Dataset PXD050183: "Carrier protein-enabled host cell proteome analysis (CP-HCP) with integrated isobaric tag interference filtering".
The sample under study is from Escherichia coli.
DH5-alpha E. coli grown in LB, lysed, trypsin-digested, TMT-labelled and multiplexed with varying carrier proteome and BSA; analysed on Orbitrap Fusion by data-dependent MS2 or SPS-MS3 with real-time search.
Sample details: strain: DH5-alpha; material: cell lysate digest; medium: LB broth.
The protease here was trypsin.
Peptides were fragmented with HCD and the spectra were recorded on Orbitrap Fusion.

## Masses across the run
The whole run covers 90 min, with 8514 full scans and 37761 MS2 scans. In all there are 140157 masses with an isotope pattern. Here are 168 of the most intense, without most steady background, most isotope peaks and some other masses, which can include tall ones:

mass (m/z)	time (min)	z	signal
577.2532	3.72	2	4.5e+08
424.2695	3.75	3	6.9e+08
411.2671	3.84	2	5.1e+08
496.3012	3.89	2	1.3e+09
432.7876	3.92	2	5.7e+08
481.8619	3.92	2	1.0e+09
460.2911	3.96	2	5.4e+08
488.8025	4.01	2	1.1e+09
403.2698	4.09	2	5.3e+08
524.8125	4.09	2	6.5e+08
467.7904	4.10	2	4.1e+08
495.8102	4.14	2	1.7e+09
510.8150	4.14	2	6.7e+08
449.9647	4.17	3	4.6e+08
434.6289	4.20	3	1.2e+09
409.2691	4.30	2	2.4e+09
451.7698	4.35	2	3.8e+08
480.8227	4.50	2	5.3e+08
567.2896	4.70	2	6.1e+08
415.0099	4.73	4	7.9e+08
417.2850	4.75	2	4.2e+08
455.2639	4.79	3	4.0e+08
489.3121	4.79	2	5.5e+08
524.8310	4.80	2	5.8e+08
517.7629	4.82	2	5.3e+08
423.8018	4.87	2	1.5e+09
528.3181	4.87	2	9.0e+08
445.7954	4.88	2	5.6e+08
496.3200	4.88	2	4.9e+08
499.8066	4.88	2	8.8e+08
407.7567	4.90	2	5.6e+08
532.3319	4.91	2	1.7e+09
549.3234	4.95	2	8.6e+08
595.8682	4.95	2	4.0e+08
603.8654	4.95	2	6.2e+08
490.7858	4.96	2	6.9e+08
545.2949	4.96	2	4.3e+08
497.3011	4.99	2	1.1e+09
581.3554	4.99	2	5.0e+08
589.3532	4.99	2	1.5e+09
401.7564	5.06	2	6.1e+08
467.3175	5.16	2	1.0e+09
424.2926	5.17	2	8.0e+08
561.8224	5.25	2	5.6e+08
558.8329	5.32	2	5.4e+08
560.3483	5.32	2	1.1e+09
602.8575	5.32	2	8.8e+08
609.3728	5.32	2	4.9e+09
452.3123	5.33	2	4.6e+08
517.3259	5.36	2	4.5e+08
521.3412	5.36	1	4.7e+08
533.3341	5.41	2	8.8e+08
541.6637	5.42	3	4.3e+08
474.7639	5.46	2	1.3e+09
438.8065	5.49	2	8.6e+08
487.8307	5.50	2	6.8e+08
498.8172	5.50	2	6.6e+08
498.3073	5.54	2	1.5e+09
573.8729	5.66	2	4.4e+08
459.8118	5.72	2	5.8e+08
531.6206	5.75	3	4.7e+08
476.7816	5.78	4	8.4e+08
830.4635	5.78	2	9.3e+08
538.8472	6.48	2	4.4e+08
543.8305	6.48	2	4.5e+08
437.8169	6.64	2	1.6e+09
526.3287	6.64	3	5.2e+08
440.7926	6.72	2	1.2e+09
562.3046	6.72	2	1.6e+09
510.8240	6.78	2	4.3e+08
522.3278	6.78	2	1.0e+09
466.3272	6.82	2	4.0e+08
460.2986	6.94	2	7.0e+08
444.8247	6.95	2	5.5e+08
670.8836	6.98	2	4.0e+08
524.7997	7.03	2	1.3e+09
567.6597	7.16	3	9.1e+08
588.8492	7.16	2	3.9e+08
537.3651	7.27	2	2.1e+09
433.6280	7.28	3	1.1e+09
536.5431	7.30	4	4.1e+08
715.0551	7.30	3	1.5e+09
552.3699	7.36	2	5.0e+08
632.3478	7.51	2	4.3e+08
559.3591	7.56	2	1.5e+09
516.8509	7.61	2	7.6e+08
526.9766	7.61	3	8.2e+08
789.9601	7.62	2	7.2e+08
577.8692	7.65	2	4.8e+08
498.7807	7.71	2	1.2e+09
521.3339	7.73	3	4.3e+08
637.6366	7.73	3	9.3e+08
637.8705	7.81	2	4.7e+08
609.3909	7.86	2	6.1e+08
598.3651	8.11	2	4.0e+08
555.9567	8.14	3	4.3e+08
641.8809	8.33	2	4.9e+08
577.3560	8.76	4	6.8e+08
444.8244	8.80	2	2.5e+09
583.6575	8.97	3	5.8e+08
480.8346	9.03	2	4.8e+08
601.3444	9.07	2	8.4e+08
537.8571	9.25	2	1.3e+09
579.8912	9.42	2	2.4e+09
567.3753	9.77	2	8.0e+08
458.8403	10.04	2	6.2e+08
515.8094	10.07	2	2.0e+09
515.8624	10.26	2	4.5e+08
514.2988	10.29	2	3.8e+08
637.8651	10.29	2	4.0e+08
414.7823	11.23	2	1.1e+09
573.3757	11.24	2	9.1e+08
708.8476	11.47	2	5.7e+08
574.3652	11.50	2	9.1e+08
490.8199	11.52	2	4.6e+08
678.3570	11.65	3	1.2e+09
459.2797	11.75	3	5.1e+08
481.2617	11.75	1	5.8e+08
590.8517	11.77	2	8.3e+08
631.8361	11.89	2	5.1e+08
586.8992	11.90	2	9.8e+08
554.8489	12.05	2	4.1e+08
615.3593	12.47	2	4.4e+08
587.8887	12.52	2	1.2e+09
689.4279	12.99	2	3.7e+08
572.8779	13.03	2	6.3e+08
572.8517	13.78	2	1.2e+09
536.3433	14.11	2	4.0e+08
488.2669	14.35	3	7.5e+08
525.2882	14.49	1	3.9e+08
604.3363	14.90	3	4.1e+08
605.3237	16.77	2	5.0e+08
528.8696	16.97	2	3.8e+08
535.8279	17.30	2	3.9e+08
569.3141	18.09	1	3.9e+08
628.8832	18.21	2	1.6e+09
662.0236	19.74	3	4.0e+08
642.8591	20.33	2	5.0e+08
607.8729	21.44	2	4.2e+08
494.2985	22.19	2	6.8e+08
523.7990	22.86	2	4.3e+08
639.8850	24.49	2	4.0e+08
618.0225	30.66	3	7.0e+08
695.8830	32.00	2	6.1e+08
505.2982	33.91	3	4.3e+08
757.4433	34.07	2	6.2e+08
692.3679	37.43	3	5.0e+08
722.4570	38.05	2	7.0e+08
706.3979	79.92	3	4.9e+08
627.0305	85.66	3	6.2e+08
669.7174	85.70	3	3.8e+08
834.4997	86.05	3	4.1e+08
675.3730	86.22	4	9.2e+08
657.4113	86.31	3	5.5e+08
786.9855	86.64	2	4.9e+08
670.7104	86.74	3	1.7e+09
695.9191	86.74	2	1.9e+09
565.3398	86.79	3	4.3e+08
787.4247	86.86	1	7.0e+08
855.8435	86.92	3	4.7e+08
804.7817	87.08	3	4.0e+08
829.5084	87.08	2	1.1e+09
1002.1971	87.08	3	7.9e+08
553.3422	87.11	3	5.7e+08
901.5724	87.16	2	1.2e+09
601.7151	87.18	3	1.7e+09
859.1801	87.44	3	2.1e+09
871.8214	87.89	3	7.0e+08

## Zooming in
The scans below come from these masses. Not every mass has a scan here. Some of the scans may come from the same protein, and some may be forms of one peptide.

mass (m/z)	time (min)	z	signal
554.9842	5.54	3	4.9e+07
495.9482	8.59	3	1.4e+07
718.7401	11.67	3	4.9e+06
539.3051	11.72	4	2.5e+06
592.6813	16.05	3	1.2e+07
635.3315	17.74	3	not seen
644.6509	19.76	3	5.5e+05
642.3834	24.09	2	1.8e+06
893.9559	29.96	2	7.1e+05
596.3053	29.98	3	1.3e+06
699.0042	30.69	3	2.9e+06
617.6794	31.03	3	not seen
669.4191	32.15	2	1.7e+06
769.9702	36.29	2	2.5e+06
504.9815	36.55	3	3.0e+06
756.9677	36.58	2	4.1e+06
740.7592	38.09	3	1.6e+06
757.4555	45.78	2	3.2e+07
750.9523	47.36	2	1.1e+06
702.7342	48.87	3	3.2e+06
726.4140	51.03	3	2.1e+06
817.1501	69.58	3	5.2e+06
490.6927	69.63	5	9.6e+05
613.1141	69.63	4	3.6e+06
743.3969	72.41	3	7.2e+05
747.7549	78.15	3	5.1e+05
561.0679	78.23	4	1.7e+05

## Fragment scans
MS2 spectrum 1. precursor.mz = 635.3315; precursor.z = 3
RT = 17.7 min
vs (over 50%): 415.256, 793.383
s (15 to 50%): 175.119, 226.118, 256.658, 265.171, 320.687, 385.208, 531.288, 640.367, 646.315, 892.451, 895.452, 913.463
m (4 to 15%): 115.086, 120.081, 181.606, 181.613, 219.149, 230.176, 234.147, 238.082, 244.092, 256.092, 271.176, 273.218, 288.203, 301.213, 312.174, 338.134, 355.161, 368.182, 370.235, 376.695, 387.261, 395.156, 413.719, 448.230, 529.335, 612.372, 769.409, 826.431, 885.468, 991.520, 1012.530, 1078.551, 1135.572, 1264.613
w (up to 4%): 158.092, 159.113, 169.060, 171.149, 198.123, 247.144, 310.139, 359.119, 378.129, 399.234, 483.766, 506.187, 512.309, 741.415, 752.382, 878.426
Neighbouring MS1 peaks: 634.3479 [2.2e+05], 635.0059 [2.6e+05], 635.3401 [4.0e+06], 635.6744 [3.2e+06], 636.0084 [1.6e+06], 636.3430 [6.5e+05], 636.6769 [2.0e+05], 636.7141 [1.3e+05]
What it could be: {"(tmt)-ANPQEGSVVFDDQIR": "99%"}
From: Glutamate--tRNA ligase (gltX, Q8XBN2)
Peak annotations: [(120.08, "immonium F"), (158.09, "y1-NH3"), (175.12, "y1"), (198.12, "internal PQ-CO"), (219.15, "internal VF-CO"), (226.12, "internal PQ"), (244.09, "internal DQ"), (247.14, "internal VF"), (271.18, "y2-NH3"), (288.20, "y2"), (355.16, "internal PQE"), (359.12, "internal DDQ"), (378.13, "internal FDD"), (399.23, "y3-NH3"), (415.26, "b2"), (506.19, "internal FDDQ"), (512.31, "b3"), (531.29, "y4"), (640.37, "b4"), (646.32, "y5"), (752.38, "b5-NH3"), (769.41, "b5"), (793.38, "y6"), (826.43, "b6"), (885.47, "a7"), (892.45, "y7"), (895.45, "b7-H2O"), (913.46, "b7"), (991.52, "y8"), (1012.53, "b8"), (1078.55, "y9"), (1135.57, "y10"), (1264.61, "y11")]

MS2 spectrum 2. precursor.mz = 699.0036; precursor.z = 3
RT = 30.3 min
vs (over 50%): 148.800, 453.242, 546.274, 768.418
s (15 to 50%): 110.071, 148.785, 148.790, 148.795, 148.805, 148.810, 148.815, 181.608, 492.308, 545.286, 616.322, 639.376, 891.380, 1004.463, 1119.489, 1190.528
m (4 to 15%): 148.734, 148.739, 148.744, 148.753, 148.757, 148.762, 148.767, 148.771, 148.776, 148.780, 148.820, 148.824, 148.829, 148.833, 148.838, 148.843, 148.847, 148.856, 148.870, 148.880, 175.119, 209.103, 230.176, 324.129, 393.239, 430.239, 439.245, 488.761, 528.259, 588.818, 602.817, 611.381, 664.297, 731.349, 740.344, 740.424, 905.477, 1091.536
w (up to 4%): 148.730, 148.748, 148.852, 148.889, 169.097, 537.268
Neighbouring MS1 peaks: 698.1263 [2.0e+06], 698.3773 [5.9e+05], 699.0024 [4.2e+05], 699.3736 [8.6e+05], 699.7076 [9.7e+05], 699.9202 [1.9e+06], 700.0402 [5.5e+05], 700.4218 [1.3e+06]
What it could be: {"(tmt)-YVFEHADIC(cam)DAPAMAR": "99%"}
From: dTDP-glucose 4,6-dehydratase 1 (rfbB, P37759)
Peak annotations: [(110.07, "immonium H"), (169.10, "internal AP"), (175.12, "y1"), (209.10, "internal HA"), (324.13, "internal HAD"), (393.24, "b1"), (453.24, "b5^2+"), (488.76, "b6^2+"), (492.31, "b2"), (528.26, "y5-NH3"), (537.27, "b7-H2O^2+"), (545.29, "y5"), (546.27, "b7^2+"), (602.82, "b8^2+"), (611.38, "a3"), (616.32, "y6"), (639.38, "b3"), (664.30, "y12^2+"), (731.35, "y7"), (740.34, "b10^2+"), (740.42, "a4"), (768.42, "b4"), (891.38, "y8"), (905.48, "b5"), (1004.46, "y9"), (1091.54, "b7"), (1119.49, "y10"), (1190.53, "y11")]

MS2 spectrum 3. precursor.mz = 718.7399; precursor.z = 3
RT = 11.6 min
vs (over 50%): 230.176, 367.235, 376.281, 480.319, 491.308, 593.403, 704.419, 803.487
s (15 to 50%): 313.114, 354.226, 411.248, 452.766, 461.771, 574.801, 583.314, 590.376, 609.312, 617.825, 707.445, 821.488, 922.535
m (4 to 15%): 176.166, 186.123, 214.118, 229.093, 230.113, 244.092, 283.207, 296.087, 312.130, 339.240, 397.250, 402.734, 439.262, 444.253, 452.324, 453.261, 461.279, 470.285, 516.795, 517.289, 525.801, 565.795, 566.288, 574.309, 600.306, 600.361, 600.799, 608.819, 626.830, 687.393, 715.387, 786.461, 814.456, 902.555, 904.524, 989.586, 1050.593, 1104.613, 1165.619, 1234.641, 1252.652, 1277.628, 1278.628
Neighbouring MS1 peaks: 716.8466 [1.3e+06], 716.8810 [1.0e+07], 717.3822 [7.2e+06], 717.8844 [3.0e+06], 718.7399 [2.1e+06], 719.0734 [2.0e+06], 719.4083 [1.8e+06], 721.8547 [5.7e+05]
What it could be: {"(tmt)-HIINNTQDSVVNVDK(tmt)": "99%"}
From: dTDP-glucose 4,6-dehydratase 1 (rfbB, P37759)
Peak annotations: [(186.12, "internal VN-CO"), (214.12, "internal VN"), (229.09, "internal NN"), (230.11, "internal TQ"), (244.09, "internal QD"), (339.24, "a1"), (354.23, "b4^2+"), (367.24, "b1"), (376.28, "y1"), (402.73, "b5-NH3^2+"), (411.25, "b5^2+"), (452.32, "a2"), (452.77, "b6-H2O^2+"), (453.26, "b6-NH3^2+"), (461.77, "b6^2+"), (480.32, "b2"), (491.31, "y2"), (516.80, "b7-H2O^2+"), (517.29, "b7-NH3^2+"), (525.80, "b7^2+"), (574.31, "b8-H2O^2+"), (574.80, "b8-NH3^2+"), (583.31, "b8^2+"), (590.38, "y3"), (593.40, "b3"), (617.83, "b9-H2O^2+"), (626.83, "b9^2+"), (687.39, "y4-NH3"), (704.42, "y4"), (707.45, "b4"), (715.39, "y11-H2O^2+"), (786.46, "y5-NH3"), (803.49, "y5"), (821.49, "b5"), (902.56, "y6"), (904.52, "b6-H2O"), (922.54, "b6"), (989.59, "y7"), (1050.59, "b7"), (1104.61, "y8"), (1165.62, "b8"), (1234.64, "b9-H2O"), (1252.65, "b9")]

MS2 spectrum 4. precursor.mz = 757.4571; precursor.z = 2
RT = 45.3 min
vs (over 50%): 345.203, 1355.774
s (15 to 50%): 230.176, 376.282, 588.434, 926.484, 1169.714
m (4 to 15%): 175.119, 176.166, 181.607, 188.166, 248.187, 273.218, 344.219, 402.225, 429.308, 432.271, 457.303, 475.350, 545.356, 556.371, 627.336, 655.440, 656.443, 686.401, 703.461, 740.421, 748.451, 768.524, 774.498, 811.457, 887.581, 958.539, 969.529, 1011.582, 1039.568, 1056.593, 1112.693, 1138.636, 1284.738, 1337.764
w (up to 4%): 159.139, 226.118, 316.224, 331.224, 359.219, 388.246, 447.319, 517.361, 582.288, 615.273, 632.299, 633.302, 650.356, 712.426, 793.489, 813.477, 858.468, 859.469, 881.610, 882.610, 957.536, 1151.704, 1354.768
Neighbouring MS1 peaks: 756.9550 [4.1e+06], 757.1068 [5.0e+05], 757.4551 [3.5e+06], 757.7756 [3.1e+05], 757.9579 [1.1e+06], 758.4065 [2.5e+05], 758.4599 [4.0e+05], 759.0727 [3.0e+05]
What it could be: {"(tmt)-N(deam)GPQLADLVK(tmt)": "99%"}
From: Glutamate--tRNA ligase (gltX, Q8XBN2)
Peak annotations: [(226.12, "internal PQ"), (345.20, "b1"), (376.28, "y1"), (402.23, "b2"), (475.35, "y2"), (588.43, "y3"), (627.34, "b4"), (703.46, "y4"), (712.43, "a5"), (740.42, "b5"), (748.45, "prec-H2O^2+"), (774.50, "y5"), (811.46, "b6"), (887.58, "y6"), (926.48, "b7"), (1011.58, "a8"), (1039.57, "b8"), (1112.69, "y8"), (1138.64, "b9"), (1151.70, "y9-H2O"), (1169.71, "y9")]

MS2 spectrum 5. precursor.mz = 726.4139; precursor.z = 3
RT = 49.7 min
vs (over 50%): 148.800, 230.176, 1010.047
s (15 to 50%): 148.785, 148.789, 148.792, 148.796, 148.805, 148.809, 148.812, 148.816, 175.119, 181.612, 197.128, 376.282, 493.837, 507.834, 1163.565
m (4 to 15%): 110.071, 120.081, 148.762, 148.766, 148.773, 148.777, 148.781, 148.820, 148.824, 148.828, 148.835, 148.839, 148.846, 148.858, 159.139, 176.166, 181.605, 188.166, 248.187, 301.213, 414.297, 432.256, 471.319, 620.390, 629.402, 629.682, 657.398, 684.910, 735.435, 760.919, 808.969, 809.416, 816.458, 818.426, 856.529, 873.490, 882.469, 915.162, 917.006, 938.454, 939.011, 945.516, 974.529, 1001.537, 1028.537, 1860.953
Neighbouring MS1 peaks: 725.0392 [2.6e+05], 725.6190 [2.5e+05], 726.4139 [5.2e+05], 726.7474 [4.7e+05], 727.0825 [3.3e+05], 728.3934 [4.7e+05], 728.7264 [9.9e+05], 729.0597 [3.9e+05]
What it could be: {"(tmt)-ALGWK(tmt)PQETFESGIR": "99%"}
From: dTDP-glucose 4,6-dehydratase 1 (rfbB, P37759)
Peak annotations: [(120.08, "immonium F"), (175.12, "y1"), (301.21, "b1"), (414.30, "b2"), (432.26, "y4"), (471.32, "b3"), (507.83, "b5^2+"), (620.39, "b7^2+"), (629.40, "a4"), (657.40, "b4"), (684.91, "b8^2+"), (735.44, "b9^2+"), (760.92, "y11^2+"), (808.97, "b10^2+"), (809.42, "y7"), (873.49, "b11^2+"), (882.47, "y13^2+"), (917.01, "b12^2+"), (938.45, "y8"), (939.01, "y14^2+"), (945.52, "b13^2+"), (1163.57, "y10")]

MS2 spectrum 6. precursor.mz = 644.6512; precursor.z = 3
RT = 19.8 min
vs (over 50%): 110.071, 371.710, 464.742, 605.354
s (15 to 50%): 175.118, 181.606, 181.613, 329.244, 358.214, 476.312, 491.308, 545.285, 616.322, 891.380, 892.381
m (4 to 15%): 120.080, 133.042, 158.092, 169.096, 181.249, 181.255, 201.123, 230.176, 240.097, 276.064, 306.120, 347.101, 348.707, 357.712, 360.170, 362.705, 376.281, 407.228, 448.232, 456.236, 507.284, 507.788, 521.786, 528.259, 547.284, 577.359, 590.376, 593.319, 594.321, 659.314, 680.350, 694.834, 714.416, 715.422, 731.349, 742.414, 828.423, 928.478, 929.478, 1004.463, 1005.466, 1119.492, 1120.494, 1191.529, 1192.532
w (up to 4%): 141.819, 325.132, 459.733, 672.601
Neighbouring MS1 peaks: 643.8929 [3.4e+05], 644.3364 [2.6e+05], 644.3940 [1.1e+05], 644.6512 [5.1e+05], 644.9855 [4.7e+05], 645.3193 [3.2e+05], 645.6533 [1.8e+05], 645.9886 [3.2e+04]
Against scan 2, this peptide measures about 163.06 Da lighter. Shared peaks include that scan's y1, y5, y6, y7, y8, y9 and y10. Shifted by that mass, divided by the ion's charge: that scan's b2 to 329.24 (b1 here), b3 to 476.31 (b2 here), b4 to 605.35 (b3 here), b5 to 742.41 (b4 here), b5^2+ to 371.71 (b4^2+ here).
What it could be: {"(tmt)-VFEHADIC(cam)DAPAMAR": "99%"}
From: dTDP-glucose 4,6-dehydratase 1 (rfbB, P37759)
Peak annotations: [(110.07, "immonium H"), (120.08, "immonium F"), (133.04, "immonium C(cam)"), (158.09, "y1-NH3"), (169.10, "internal AP"), (175.12, "y1"), (276.06, "internal C(cam)D"), (329.24, "b1"), (347.10, "internal C(cam)DA"), (360.17, "y3-NH3"), (362.71, "b4-H2O^2+"), (371.71, "b4^2+"), (407.23, "b5^2+"), (448.23, "y4"), (464.74, "b6^2+"), (476.31, "b2"), (528.26, "y5-NH3"), (545.29, "y5"), (577.36, "a3"), (605.35, "b3"), (616.32, "y6"), (714.42, "a4"), (731.35, "y7"), (742.41, "b4"), (891.38, "y8"), (928.48, "b6"), (1004.46, "y9"), (1119.49, "y10")]

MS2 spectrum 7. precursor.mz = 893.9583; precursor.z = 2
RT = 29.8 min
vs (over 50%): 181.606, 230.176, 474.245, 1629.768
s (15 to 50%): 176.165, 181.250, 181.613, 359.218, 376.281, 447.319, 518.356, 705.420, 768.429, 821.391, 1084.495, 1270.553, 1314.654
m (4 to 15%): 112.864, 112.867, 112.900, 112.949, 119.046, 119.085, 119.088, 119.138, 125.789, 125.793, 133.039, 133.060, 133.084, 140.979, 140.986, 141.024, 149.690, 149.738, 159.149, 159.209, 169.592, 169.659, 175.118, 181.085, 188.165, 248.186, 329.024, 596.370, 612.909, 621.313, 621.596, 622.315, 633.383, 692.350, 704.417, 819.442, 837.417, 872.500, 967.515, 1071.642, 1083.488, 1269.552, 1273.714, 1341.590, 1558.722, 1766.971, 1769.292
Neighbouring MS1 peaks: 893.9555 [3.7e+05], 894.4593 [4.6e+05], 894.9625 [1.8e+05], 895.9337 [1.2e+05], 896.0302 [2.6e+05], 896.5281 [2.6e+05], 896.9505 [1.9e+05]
What it could be: {"(tmt)-EDFAEFDADAAK(tmt)": "99%"}
From: Glutamate--tRNA ligase (gltX, Q8XBN2)
Peak annotations: [(359.22, "b1"), (376.28, "y1"), (447.32, "y2"), (474.25, "b2"), (518.36, "y3"), (621.31, "b3"), (633.38, "y4"), (692.35, "b4"), (704.42, "y5"), (819.44, "y6"), (821.39, "b5"), (1083.49, "b7"), (1269.55, "b9")]

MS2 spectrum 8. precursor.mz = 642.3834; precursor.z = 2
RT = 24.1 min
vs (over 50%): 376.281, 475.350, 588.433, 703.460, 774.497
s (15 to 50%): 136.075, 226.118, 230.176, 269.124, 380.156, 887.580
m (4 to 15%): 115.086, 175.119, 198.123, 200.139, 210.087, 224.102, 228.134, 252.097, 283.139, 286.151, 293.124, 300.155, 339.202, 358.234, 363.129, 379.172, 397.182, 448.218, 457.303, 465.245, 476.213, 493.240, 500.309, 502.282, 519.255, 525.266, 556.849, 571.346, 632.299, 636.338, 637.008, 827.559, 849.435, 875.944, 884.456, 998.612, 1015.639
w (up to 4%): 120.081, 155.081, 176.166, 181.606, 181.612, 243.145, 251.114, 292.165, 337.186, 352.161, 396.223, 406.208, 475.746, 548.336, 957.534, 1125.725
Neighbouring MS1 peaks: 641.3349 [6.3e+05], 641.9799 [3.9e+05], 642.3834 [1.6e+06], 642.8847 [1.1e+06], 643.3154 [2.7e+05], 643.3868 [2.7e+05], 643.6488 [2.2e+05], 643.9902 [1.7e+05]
Relative to scan 4, the neutral mass is about 230.15 Da lighter. The peaks in common include scan 4's y1, y2, y3, y4, y5 and y6. Shifted by that mass: that scan's b4 to 397.18.
What it could be: {"NGPQLADLVK(tmt)": "99%"}
From: Glutamate--tRNA ligase (gltX, Q8XBN2)
Peak annotations: [(155.08, "internal GP"), (198.12, "internal PQ-CO"), (226.12, "internal PQ"), (251.11, "b3-H2O"), (252.10, "b3-NH3"), (269.12, "b3"), (283.14, "internal GPQ"), (300.16, "internal LAD"), (339.20, "internal PQL"), (376.28, "y1"), (379.17, "b4-H2O"), (380.16, "b4-NH3"), (396.22, "internal GPQL"), (397.18, "b4"), (475.35, "y2"), (493.24, "b5-NH3"), (525.27, "internal PQLAD"), (548.34, "y8-NH3^2+"), (556.85, "y8^2+"), (588.43, "y3"), (703.46, "y4"), (774.50, "y5"), (887.58, "y6"), (998.61, "y7-NH3"), (1015.64, "y7")]

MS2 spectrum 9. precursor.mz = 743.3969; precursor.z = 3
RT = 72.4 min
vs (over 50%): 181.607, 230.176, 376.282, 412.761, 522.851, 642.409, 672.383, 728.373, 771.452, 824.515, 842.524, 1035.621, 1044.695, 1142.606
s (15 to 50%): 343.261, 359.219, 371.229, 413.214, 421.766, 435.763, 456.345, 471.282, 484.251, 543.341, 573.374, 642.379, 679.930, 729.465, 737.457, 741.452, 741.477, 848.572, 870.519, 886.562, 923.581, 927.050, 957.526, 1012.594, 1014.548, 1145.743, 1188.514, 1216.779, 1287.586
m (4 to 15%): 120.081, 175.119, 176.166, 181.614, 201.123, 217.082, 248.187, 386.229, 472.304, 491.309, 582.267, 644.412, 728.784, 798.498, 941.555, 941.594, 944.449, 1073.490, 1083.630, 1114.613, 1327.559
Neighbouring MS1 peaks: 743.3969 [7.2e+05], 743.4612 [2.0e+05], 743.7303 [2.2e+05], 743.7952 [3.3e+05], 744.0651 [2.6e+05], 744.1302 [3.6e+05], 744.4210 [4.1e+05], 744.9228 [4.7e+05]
What it could be: no confident match

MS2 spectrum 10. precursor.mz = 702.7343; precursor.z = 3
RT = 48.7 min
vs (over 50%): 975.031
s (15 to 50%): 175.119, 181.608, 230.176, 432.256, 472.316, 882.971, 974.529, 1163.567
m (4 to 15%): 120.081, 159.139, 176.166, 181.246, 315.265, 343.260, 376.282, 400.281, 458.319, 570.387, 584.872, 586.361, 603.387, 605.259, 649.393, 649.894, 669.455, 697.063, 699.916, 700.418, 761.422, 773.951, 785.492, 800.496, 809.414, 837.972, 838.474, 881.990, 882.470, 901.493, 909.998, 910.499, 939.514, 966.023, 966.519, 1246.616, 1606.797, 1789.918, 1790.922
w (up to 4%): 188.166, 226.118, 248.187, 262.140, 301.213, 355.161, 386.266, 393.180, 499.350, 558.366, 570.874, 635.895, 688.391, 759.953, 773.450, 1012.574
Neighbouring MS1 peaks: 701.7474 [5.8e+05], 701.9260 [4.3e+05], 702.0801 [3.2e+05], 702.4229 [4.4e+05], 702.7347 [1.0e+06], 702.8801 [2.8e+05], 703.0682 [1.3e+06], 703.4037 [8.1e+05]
Relative to scan 5, this peptide measures about 71.04 Da lighter. Shared peaks include scan 5's y1, y4, y7, y10 and y13^2+. Shifted by that mass, divided by the ion's charge: that scan's b2 to 343.26 (b1 here), b3 to 400.28 (b2 here), b4 to 586.36 (b3 here), b5^2+ to 472.32 (b4^2+ here), b7^2+ to 584.87 (b6^2+ here).
What it could be: {"(tmt)-LGWK(tmt)PQETFESGIR": "99%"}
From: dTDP-glucose 4,6-dehydratase 1 (rfbB, P37759)
Peak annotations: [(120.08, "immonium F"), (175.12, "y1"), (315.27, "a1"), (343.26, "b1"), (355.16, "internal PQE"), (400.28, "b2"), (432.26, "y4"), (472.32, "b4^2+"), (558.37, "a3"), (584.87, "b6^2+"), (586.36, "b3"), (649.39, "b7^2+"), (649.89, "b7^2+ isotope"), (697.06, "prec-NH3^3+"), (699.92, "b8^2+"), (700.42, "b8^2+ isotope"), (773.45, "b9^2+"), (809.41, "y7"), (837.97, "b10^2+"), (838.47, "b10^2+ isotope"), (882.47, "y13^2+"), (882.97, "y13^2+ isotope"), (901.49, "b12-NH3^2+"), (910.00, "b12^2+"), (910.50, "b12^2+ isotope"), (966.52, "b13^2+"), (1163.57, "y10")]

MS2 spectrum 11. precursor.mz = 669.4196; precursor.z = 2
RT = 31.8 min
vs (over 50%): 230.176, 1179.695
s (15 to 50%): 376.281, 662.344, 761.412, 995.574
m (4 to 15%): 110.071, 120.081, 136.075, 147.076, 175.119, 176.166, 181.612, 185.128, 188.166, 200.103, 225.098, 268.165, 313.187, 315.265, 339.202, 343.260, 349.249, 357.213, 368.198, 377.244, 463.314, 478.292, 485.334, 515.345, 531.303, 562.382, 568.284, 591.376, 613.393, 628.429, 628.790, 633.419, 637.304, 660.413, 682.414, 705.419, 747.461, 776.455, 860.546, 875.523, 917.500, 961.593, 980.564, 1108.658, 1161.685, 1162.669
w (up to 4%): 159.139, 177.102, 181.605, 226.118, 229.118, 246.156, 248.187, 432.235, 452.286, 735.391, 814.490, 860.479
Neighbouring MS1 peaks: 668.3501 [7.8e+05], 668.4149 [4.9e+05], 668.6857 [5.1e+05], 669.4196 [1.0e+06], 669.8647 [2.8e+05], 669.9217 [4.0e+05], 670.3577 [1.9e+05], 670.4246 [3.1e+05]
What it could be: {"(tmt)-FTLNAVSK(tmt)": "99%"}
From: Glutamate--tRNA ligase (gltX, Q8XBN2)
Peak annotations: [(120.08, "immonium F"), (349.25, "a1"), (376.28, "y1"), (377.24, "b1"), (463.31, "y2"), (478.29, "b2"), (562.38, "y3"), (591.38, "b3"), (633.42, "y4"), (660.41, "prec-H2O^2+"), (705.42, "b4"), (747.46, "y5"), (776.46, "b5"), (860.55, "y6"), (875.52, "b6"), (961.59, "y7")]

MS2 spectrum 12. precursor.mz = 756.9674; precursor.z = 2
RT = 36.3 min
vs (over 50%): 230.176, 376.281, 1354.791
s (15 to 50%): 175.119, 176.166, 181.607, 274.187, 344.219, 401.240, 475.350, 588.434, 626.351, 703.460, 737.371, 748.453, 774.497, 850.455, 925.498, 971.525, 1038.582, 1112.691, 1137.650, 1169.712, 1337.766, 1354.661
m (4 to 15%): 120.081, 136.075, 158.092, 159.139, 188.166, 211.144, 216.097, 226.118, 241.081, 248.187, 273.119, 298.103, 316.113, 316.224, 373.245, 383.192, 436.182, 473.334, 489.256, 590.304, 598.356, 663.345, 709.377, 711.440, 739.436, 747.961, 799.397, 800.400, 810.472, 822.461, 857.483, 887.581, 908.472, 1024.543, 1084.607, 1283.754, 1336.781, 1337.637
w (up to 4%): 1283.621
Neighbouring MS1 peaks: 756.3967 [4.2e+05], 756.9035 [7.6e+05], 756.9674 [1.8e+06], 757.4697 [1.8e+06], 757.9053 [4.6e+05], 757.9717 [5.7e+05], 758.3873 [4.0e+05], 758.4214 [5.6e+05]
Compared with scan 8, this peptide measures about 229.17 Da heavier. Recurring here: scan 8's y1, y2, y3, y4, y5 and y6. Moved by the same mass: that scan's b4 to 626.35.
What it could be: {"(tmt)-NGPQLADLVK(tmt)": "99%"}
From: Glutamate--tRNA ligase (gltX, Q8XBN2)
Peak annotations: [(226.12, "internal PQ"), (316.22, "a1"), (344.22, "b1"), (373.25, "a2"), (376.28, "y1"), (401.24, "b2"), (475.35, "y2"), (588.43, "y3"), (598.36, "a4"), (626.35, "b4"), (703.46, "y4"), (711.44, "a5"), (739.44, "b5"), (747.96, "prec-H2O^2+"), (748.45, "prec-NH3^2+"), (774.50, "y5"), (810.47, "b6"), (887.58, "y6"), (908.47, "b7-NH3"), (925.50, "b7"), (1038.58, "b8"), (1112.69, "y8"), (1137.65, "b9"), (1169.71, "y9")]

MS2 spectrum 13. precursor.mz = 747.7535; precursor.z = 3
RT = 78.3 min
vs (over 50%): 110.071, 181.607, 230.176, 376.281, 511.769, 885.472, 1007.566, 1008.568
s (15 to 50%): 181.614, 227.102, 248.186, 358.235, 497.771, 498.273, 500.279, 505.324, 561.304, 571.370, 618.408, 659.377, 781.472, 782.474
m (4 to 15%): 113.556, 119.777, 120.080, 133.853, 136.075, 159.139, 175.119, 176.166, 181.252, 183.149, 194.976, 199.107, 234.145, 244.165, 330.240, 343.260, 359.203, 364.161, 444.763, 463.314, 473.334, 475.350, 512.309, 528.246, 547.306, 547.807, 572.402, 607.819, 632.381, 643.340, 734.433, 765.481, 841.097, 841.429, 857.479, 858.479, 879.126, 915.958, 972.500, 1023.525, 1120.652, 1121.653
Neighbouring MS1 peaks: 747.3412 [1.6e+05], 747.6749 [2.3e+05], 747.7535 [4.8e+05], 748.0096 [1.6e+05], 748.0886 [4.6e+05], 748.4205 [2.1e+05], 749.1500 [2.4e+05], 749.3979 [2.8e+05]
What it could be: {"(tmt)-QPGFPEHVLPEYLEK(tmt)": "99%"}
From: tRNA-cytidine(32) 2-sulfurtransferase (ttcA, Q8X8Q5)
Peak annotations: [(110.07, "immonium H"), (120.08, "immonium F"), (136.08, "immonium Y"), (199.11, "internal PE-CO"), (227.10, "internal PE"), (330.24, "a1"), (358.24, "b1"), (376.28, "y1"), (505.32, "y2"), (511.77, "b7^2+"), (512.31, "b3"), (528.25, "internal PGFPE"), (561.30, "b8^2+"), (618.41, "y3"), (659.38, "b4"), (781.47, "y4"), (857.48, "a6"), (858.48, "a6 isotope"), (885.47, "b6"), (1007.57, "y6"), (1008.57, "y6 isotope"), (1120.65, "y7")]

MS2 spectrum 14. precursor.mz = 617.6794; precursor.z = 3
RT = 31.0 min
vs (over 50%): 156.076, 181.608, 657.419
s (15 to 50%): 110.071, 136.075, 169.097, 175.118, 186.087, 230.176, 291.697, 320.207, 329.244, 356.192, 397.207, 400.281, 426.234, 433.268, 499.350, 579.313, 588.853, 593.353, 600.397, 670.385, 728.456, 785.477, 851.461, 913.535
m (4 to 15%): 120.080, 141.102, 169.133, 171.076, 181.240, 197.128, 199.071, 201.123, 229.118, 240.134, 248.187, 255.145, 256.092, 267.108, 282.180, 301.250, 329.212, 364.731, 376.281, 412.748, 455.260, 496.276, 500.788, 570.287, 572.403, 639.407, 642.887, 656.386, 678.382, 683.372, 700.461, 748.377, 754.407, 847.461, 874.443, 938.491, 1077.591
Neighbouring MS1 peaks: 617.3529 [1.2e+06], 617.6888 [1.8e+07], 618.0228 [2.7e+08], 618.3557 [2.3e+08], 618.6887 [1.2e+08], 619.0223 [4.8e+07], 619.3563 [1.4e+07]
What it could be: {"(tmt)-VAVTGAGQSPALDVTVH": "99%"}
From: Glutamate--tRNA ligase (gltX, Q8XBN2)
Peak annotations: [(110.07, "immonium H"), (141.10, "internal PA-CO"), (156.08, "y1"), (169.10, "internal PA"), (186.09, "internal GQ"), (201.12, "internal VT"), (229.12, "internal LD"), (255.15, "y2"), (282.18, "internal PAL"), (356.19, "y3"), (397.21, "internal PALD"), (400.28, "b2"), (426.23, "y8^2+"), (455.26, "y4"), (496.28, "internal PALDV"), (499.35, "b3"), (570.29, "y5"), (600.40, "b4"), (639.41, "b5-H2O"), (657.42, "b5"), (683.37, "y6"), (728.46, "b6"), (754.41, "y7"), (785.48, "b7"), (851.46, "y8"), (913.54, "b8"), (938.49, "y9")]

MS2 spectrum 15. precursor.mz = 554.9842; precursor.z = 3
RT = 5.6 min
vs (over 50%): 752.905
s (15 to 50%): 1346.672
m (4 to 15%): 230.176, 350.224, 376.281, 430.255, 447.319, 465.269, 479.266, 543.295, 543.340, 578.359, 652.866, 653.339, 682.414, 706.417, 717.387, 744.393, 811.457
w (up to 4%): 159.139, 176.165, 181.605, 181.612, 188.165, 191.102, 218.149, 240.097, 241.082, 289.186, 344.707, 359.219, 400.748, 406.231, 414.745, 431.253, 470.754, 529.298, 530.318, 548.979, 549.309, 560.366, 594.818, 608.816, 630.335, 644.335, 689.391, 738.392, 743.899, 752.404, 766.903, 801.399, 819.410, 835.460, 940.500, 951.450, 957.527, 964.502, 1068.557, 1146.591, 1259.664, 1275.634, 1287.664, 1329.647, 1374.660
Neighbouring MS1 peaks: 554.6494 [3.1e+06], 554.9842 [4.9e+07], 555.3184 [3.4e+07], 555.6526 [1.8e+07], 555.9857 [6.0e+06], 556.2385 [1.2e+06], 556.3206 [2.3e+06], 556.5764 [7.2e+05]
What it could be: {"(tmt)-EALREEQMAK(tmt)": "99%"}
From: Glutamate--tRNA ligase (gltX, Q8XBN2)
Peak annotations: [(350.22, "b4^2+"), (359.22, "b1"), (376.28, "y1"), (406.23, "b5-NH3^2+"), (414.75, "b5^2+"), (430.26, "b2"), (447.32, "y2"), (470.75, "b6-NH3^2+"), (479.27, "b6^2+"), (543.30, "b7^2+"), (543.34, "b3"), (548.98, "prec-H2O^3+"), (549.31, "prec-NH3^3+"), (578.36, "y3"), (608.82, "b8^2+"), (644.34, "b9^2+"), (652.87, "y9^2+"), (682.41, "b4-NH3"), (689.39, "y4-NH3"), (706.42, "y4"), (811.46, "b5-NH3"), (835.46, "y5"), (940.50, "b6-NH3"), (957.53, "b6"), (964.50, "y6"), (1068.56, "b7-NH3"), (1259.66, "a9"), (1287.66, "b9")]

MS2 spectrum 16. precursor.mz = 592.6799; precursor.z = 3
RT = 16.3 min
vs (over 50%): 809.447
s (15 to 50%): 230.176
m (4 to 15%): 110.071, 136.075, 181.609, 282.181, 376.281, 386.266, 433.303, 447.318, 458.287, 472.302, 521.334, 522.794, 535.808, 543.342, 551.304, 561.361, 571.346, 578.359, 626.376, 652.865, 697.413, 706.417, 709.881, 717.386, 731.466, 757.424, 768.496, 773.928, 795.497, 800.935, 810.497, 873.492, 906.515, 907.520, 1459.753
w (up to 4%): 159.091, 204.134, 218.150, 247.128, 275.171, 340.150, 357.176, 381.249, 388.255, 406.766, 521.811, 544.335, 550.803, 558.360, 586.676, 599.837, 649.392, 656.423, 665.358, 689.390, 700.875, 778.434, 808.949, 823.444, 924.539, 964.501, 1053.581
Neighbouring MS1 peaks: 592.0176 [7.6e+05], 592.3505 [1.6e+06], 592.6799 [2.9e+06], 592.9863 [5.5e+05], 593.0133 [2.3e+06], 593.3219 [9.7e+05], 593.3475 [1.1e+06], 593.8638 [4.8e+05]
Relative to scan 15, this peptide measures about 113.09 Da heavier. Shared peaks include scan 15's y1, y2, y3, y4, y6 and y9^2+. Moved by the same mass, divided by the ion's charge: scan 15's b1 to 472.30 (b2 here), b2 to 543.34 (b3 here), b3 to 656.42 (b4 here), b4^2+ to 406.77 (b5^2+ here), b6^2+ to 535.81 (b7^2+ here).
What it could be: {"(tmt)-LEALREEQMAK(tmt)": "99%"}
From: Glutamate--tRNA ligase (gltX, Q8XBN2)
Peak annotations: [(376.28, "y1"), (406.77, "b5^2+"), (447.32, "y2"), (472.30, "b2"), (535.81, "b7^2+"), (543.34, "b3"), (578.36, "y3"), (586.68, "prec-H2O^3+"), (599.84, "b8^2+"), (652.87, "y9^2+"), (656.42, "b4"), (665.36, "b9^2+"), (689.39, "y4-NH3"), (700.88, "b10^2+"), (706.42, "y4"), (717.39, "y10^2+"), (795.50, "b5-NH3"), (924.54, "b6-NH3"), (964.50, "y6"), (1053.58, "b7-NH3")]

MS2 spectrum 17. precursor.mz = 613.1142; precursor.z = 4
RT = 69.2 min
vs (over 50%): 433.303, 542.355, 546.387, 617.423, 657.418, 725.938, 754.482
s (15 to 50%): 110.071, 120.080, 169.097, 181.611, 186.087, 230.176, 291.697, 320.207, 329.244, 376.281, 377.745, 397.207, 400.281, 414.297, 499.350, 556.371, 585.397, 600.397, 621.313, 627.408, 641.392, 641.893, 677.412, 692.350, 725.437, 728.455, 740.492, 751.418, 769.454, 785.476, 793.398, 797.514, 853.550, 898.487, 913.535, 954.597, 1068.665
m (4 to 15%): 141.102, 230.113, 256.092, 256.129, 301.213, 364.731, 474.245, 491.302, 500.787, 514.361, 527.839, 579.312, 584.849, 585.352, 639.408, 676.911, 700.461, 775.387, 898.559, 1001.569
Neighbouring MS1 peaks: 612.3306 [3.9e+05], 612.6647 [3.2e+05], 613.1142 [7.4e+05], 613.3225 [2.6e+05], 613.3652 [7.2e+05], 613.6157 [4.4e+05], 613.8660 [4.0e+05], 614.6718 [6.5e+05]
Relative to scan 14, this peptide measures about 598.41 Da heavier. Shared peaks include that scan's b2, b3, b4, b5, b6, b7 and b8. Moved by the same mass, divided by the ion's charge: that scan's y1 to 754.48 (y5 here), y2 to 853.55 (y6 here), y3 to 954.60 (y7 here), y8^2+ to 725.44 (y12^2+ here).
What it could be: {"(tmt)-VAVTGAGQSPALDVTVHAIGK(tmt)": "99%"}
From: Glutamate--tRNA ligase (gltX, Q8XBN2)
Peak annotations: [(110.07, "immonium H"), (141.10, "internal PA-CO"), (169.10, "internal PA"), (186.09, "internal GQ"), (230.11, "internal TGA"), (256.13, "internal SPA"), (329.24, "b1"), (376.28, "y1"), (377.75, "y5^2+"), (397.21, "internal PALD"), (400.28, "b2"), (433.30, "y2"), (499.35, "b3"), (546.39, "y3"), (584.85, "y9^2+"), (585.35, "y9^2+ isotope"), (600.40, "b4"), (617.42, "y4"), (639.41, "b5-H2O"), (641.39, "y10^2+"), (641.89, "y10^2+ isotope"), (657.42, "b5"), (676.91, "y11^2+"), (677.41, "y11^2+ isotope"), (700.46, "a6"), (725.44, "y12^2+"), (725.94, "y12^2+ isotope"), (728.46, "b6"), (754.48, "y5"), (785.48, "b7"), (853.55, "y6"), (913.54, "b8"), (954.60, "y7")]

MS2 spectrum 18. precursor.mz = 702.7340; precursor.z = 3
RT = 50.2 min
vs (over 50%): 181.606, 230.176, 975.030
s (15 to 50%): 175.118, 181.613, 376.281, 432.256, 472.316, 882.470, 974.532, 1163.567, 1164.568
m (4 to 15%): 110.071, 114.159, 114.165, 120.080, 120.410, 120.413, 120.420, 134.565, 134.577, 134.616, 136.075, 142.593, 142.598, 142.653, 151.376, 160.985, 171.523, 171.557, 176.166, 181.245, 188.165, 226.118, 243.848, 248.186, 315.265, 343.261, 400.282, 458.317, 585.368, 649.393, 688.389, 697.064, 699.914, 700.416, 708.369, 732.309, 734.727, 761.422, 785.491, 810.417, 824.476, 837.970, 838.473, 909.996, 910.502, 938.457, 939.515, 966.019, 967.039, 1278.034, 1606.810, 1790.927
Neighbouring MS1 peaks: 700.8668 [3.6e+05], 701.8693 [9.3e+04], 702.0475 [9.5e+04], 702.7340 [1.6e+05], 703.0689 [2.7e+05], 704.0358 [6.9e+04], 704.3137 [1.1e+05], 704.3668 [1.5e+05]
The same precursor as scan 10, but 2 min later. Recurring here: scan 10's b7^2+, b8^2+, b10^2+, b12^2+, y1, y4, y10 and y13^2+.
What it could be: {"(tmt)-LGWK(tmt)PQETFESGIR": "99%"}
From: dTDP-glucose 4,6-dehydratase 1 (rfbB, P37759)
Peak annotations: [(120.08, "immonium F"), (175.12, "y1"), (315.27, "a1"), (343.26, "b1"), (400.28, "b2"), (432.26, "y4"), (472.32, "b4^2+"), (649.39, "b7^2+"), (697.06, "prec-NH3^3+"), (699.91, "b8^2+"), (700.42, "b8^2+ isotope"), (708.37, "y6"), (837.97, "b10^2+"), (882.47, "y13^2+"), (910.00, "b12^2+"), (910.50, "b12^2+ isotope"), (938.46, "y8"), (1163.57, "y10"), (1164.57, "y10 isotope")]

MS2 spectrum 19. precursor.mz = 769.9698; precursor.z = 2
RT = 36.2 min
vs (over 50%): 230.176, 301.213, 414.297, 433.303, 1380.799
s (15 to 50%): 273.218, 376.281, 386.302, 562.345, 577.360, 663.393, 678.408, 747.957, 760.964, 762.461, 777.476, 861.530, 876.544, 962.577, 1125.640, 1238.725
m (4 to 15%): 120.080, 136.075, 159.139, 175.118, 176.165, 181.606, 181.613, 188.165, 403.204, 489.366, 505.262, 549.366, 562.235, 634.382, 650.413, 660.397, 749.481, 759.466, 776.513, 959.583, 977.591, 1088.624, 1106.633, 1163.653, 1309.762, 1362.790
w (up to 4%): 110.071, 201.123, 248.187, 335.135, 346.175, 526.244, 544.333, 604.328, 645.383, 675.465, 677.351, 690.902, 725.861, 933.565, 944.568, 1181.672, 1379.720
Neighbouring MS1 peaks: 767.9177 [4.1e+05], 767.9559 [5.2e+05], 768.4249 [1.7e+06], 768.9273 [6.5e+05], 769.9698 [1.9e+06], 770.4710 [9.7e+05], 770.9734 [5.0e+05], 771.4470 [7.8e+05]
What it could be: {"(tmt)-ALYTVVTEGK(tmt)": "99%"}
From: dTDP-glucose 4,6-dehydratase 1 (rfbB, P37759)
Peak annotations: [(136.08, "immonium Y"), (201.12, "internal TV"), (273.22, "a1"), (301.21, "b1"), (376.28, "y1"), (386.30, "a2"), (414.30, "b2"), (433.30, "y2"), (544.33, "y3-H2O"), (549.37, "a3"), (562.35, "y3"), (577.36, "b3"), (645.38, "y4-H2O"), (650.41, "a4"), (660.40, "b4-H2O"), (663.39, "y4"), (678.41, "b4"), (749.48, "a5"), (759.47, "b5-H2O"), (760.96, "prec-H2O^2+"), (762.46, "y5"), (777.48, "b5"), (861.53, "y6"), (876.54, "b6"), (944.57, "y7-H2O"), (959.58, "b7-H2O"), (962.58, "y7"), (977.59, "b7"), (1088.62, "b8-H2O"), (1106.63, "b8"), (1125.64, "y8"), (1163.65, "b9"), (1238.73, "y9")]

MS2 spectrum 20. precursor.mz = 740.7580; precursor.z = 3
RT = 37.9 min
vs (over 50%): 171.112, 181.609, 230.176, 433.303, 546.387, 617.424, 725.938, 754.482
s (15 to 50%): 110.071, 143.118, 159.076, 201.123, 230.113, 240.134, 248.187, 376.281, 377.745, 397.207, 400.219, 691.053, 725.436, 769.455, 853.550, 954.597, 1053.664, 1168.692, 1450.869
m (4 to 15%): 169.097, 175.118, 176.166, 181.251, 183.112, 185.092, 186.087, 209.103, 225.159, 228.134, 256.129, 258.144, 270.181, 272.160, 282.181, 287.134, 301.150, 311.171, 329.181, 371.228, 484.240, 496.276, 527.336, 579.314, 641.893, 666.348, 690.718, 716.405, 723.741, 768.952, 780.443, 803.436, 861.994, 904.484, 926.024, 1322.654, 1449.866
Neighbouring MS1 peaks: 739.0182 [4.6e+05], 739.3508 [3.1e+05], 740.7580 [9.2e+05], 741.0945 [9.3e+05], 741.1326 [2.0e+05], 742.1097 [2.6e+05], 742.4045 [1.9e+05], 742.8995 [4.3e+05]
Compared with scan 17, the neutral mass is about 229.18 Da lighter. The peaks in common include that scan's y2, y3, y4, y5, y5^2+, y6, y7 and y12^2+. Shifted by that mass: that scan's b3 to 270.18, b4 to 371.23.
What it could be: {"VAVTGAGQSPALDVTVHAIGK(tmt)": "99%"}
From: Glutamate--tRNA ligase (gltX, Q8XBN2)
Peak annotations: [(110.07, "immonium H"), (143.12, "a2"), (159.08, "internal TG"), (169.10, "internal PA"), (171.11, "b2"), (183.11, "internal VT-H2O"), (185.09, "internal SP"), (186.09, "internal GQ"), (201.12, "internal VT"), (209.10, "internal HA"), (230.11, "internal TGA"), (240.13, "internal VTG-H2O"), (256.13, "internal SPA"), (258.14, "internal VTG"), (270.18, "b3"), (272.16, "internal AVT"), (282.18, "internal PAL"), (287.13, "internal TGAG"), (329.18, "internal AVTG"), (371.23, "b4"), (376.28, "y1"), (377.75, "y5^2+"), (397.21, "internal PALD"), (433.30, "y2"), (496.28, "internal PALDV"), (527.34, "y8^2+"), (546.39, "y3"), (617.42, "y4"), (666.35, "b8-H2O"), (725.44, "y12^2+"), (754.48, "y5"), (768.95, "y13^2+"), (853.55, "y6"), (954.60, "y7"), (1053.66, "y8"), (1168.69, "y9"), (1449.87, "y12"), (1450.87, "y12 isotope")]

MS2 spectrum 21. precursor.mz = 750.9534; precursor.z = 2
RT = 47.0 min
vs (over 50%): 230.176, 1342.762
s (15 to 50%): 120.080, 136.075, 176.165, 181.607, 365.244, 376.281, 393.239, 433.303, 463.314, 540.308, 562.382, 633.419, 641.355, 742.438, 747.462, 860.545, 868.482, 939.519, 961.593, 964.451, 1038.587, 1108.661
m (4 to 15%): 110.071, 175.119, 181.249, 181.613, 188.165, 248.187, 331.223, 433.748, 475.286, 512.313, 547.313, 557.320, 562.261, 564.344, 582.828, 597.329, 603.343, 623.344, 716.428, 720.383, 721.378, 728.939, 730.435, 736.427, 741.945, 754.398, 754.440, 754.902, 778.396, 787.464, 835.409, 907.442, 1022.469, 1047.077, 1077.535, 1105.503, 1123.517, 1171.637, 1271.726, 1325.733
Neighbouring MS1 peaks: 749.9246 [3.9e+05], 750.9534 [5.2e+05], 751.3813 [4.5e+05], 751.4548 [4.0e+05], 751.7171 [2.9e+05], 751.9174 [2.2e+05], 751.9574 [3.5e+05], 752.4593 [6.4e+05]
Compared with scan 11, the neutral mass is about 163.07 Da heavier. Shared peaks include scan 11's y1, y2, y3, y4, y5, y6 and y7. Moved by the same mass: that scan's b1 to 540.31 (b2 here), b2 to 641.36 (b3 here), b3 to 754.44 (b4 here), b4 to 868.48 (b5 here), b5 to 939.52 (b6 here).
What it could be: {"(tmt)-YFTLNAVSK(tmt)": "99%"}
From: Glutamate--tRNA ligase (gltX, Q8XBN2)
Peak annotations: [(120.08, "immonium F"), (136.08, "immonium Y"), (365.24, "a1"), (376.28, "y1"), (393.24, "b1"), (463.31, "y2"), (512.31, "a2"), (540.31, "b2"), (562.38, "y3"), (623.34, "b3-H2O"), (633.42, "y4"), (641.36, "b3"), (730.44, "y5-NH3"), (736.43, "b4-H2O"), (741.95, "prec-H2O^2+"), (742.44, "prec-NH3^2+"), (747.46, "y5"), (754.44, "b4"), (860.55, "y6"), (868.48, "b5"), (939.52, "b6"), (961.59, "y7"), (1038.59, "b7"), (1108.66, "y8")]

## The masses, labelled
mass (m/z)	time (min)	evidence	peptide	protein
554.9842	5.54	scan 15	(tmt)-EALREEQMAK(tmt)	gltX
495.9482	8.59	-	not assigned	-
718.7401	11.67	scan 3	(tmt)-HIINNTQDSVVNVDK(tmt)	rfbB
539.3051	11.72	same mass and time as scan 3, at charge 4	(tmt)-HIINNTQDSVVNVDK(tmt)	rfbB
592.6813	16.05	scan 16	(tmt)-LEALREEQMAK(tmt)	gltX
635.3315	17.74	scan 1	(tmt)-ANPQEGSVVFDDQIR	gltX
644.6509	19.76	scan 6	(tmt)-VFEHADIC(cam)DAPAMAR	rfbB
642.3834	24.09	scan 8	NGPQLADLVK(tmt)	gltX
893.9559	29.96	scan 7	(tmt)-EDFAEFDADAAK(tmt)	gltX
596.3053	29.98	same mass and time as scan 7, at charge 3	(tmt)-EDFAEFDADAAK(tmt)	gltX
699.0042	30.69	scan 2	(tmt)-YVFEHADIC(cam)DAPAMAR	rfbB
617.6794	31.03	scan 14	(tmt)-VAVTGAGQSPALDVTVH	gltX
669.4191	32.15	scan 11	(tmt)-FTLNAVSK(tmt)	gltX
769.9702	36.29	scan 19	(tmt)-ALYTVVTEGK(tmt)	rfbB
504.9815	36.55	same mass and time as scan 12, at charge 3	(tmt)-NGPQLADLVK(tmt)	gltX
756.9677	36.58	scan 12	(tmt)-NGPQLADLVK(tmt)	gltX
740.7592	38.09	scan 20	VAVTGAGQSPALDVTVHAIGK(tmt)	gltX
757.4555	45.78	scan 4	(tmt)-N(deam)GPQLADLVK(tmt)	gltX
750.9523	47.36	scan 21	(tmt)-YFTLNAVSK(tmt)	gltX
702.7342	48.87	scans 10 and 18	(tmt)-LGWK(tmt)PQETFESGIR	rfbB
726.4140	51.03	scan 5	(tmt)-ALGWK(tmt)PQETFESGIR	rfbB
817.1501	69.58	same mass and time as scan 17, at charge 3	(tmt)-VAVTGAGQSPALDVTVHAIGK(tmt)	gltX
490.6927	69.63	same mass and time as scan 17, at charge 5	(tmt)-VAVTGAGQSPALDVTVHAIGK(tmt)	gltX
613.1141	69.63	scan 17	(tmt)-VAVTGAGQSPALDVTVHAIGK(tmt)	gltX
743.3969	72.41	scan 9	not assigned	-
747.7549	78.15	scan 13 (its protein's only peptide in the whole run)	(tmt)-QPGFPEHVLPEYLEK(tmt)	ttcA (rests on one peptide)
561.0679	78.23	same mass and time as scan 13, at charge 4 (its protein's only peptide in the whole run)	(tmt)-QPGFPEHVLPEYLEK(tmt)	ttcA (rests on one peptide)

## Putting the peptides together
- Scans 1, 4, 7, 8, 11, 12, 14, 15, 16, 17, 20 and 21: 9 peptides of Glutamate--tRNA ligase (gltX, Q8XBN2). These scans cover residues 105-115, 143-157, 285-293, 336-345, 366-377 and 430-450 of its 471 residues.
- Scans 2, 3, 5, 6, 10, 18 and 19: 6 peptides of dTDP-glucose 4,6-dehydratase 1 (rfbB, P37759). These scans cover residues 19-33, 52-67, 242-251 and 314-328 of its 361 residues.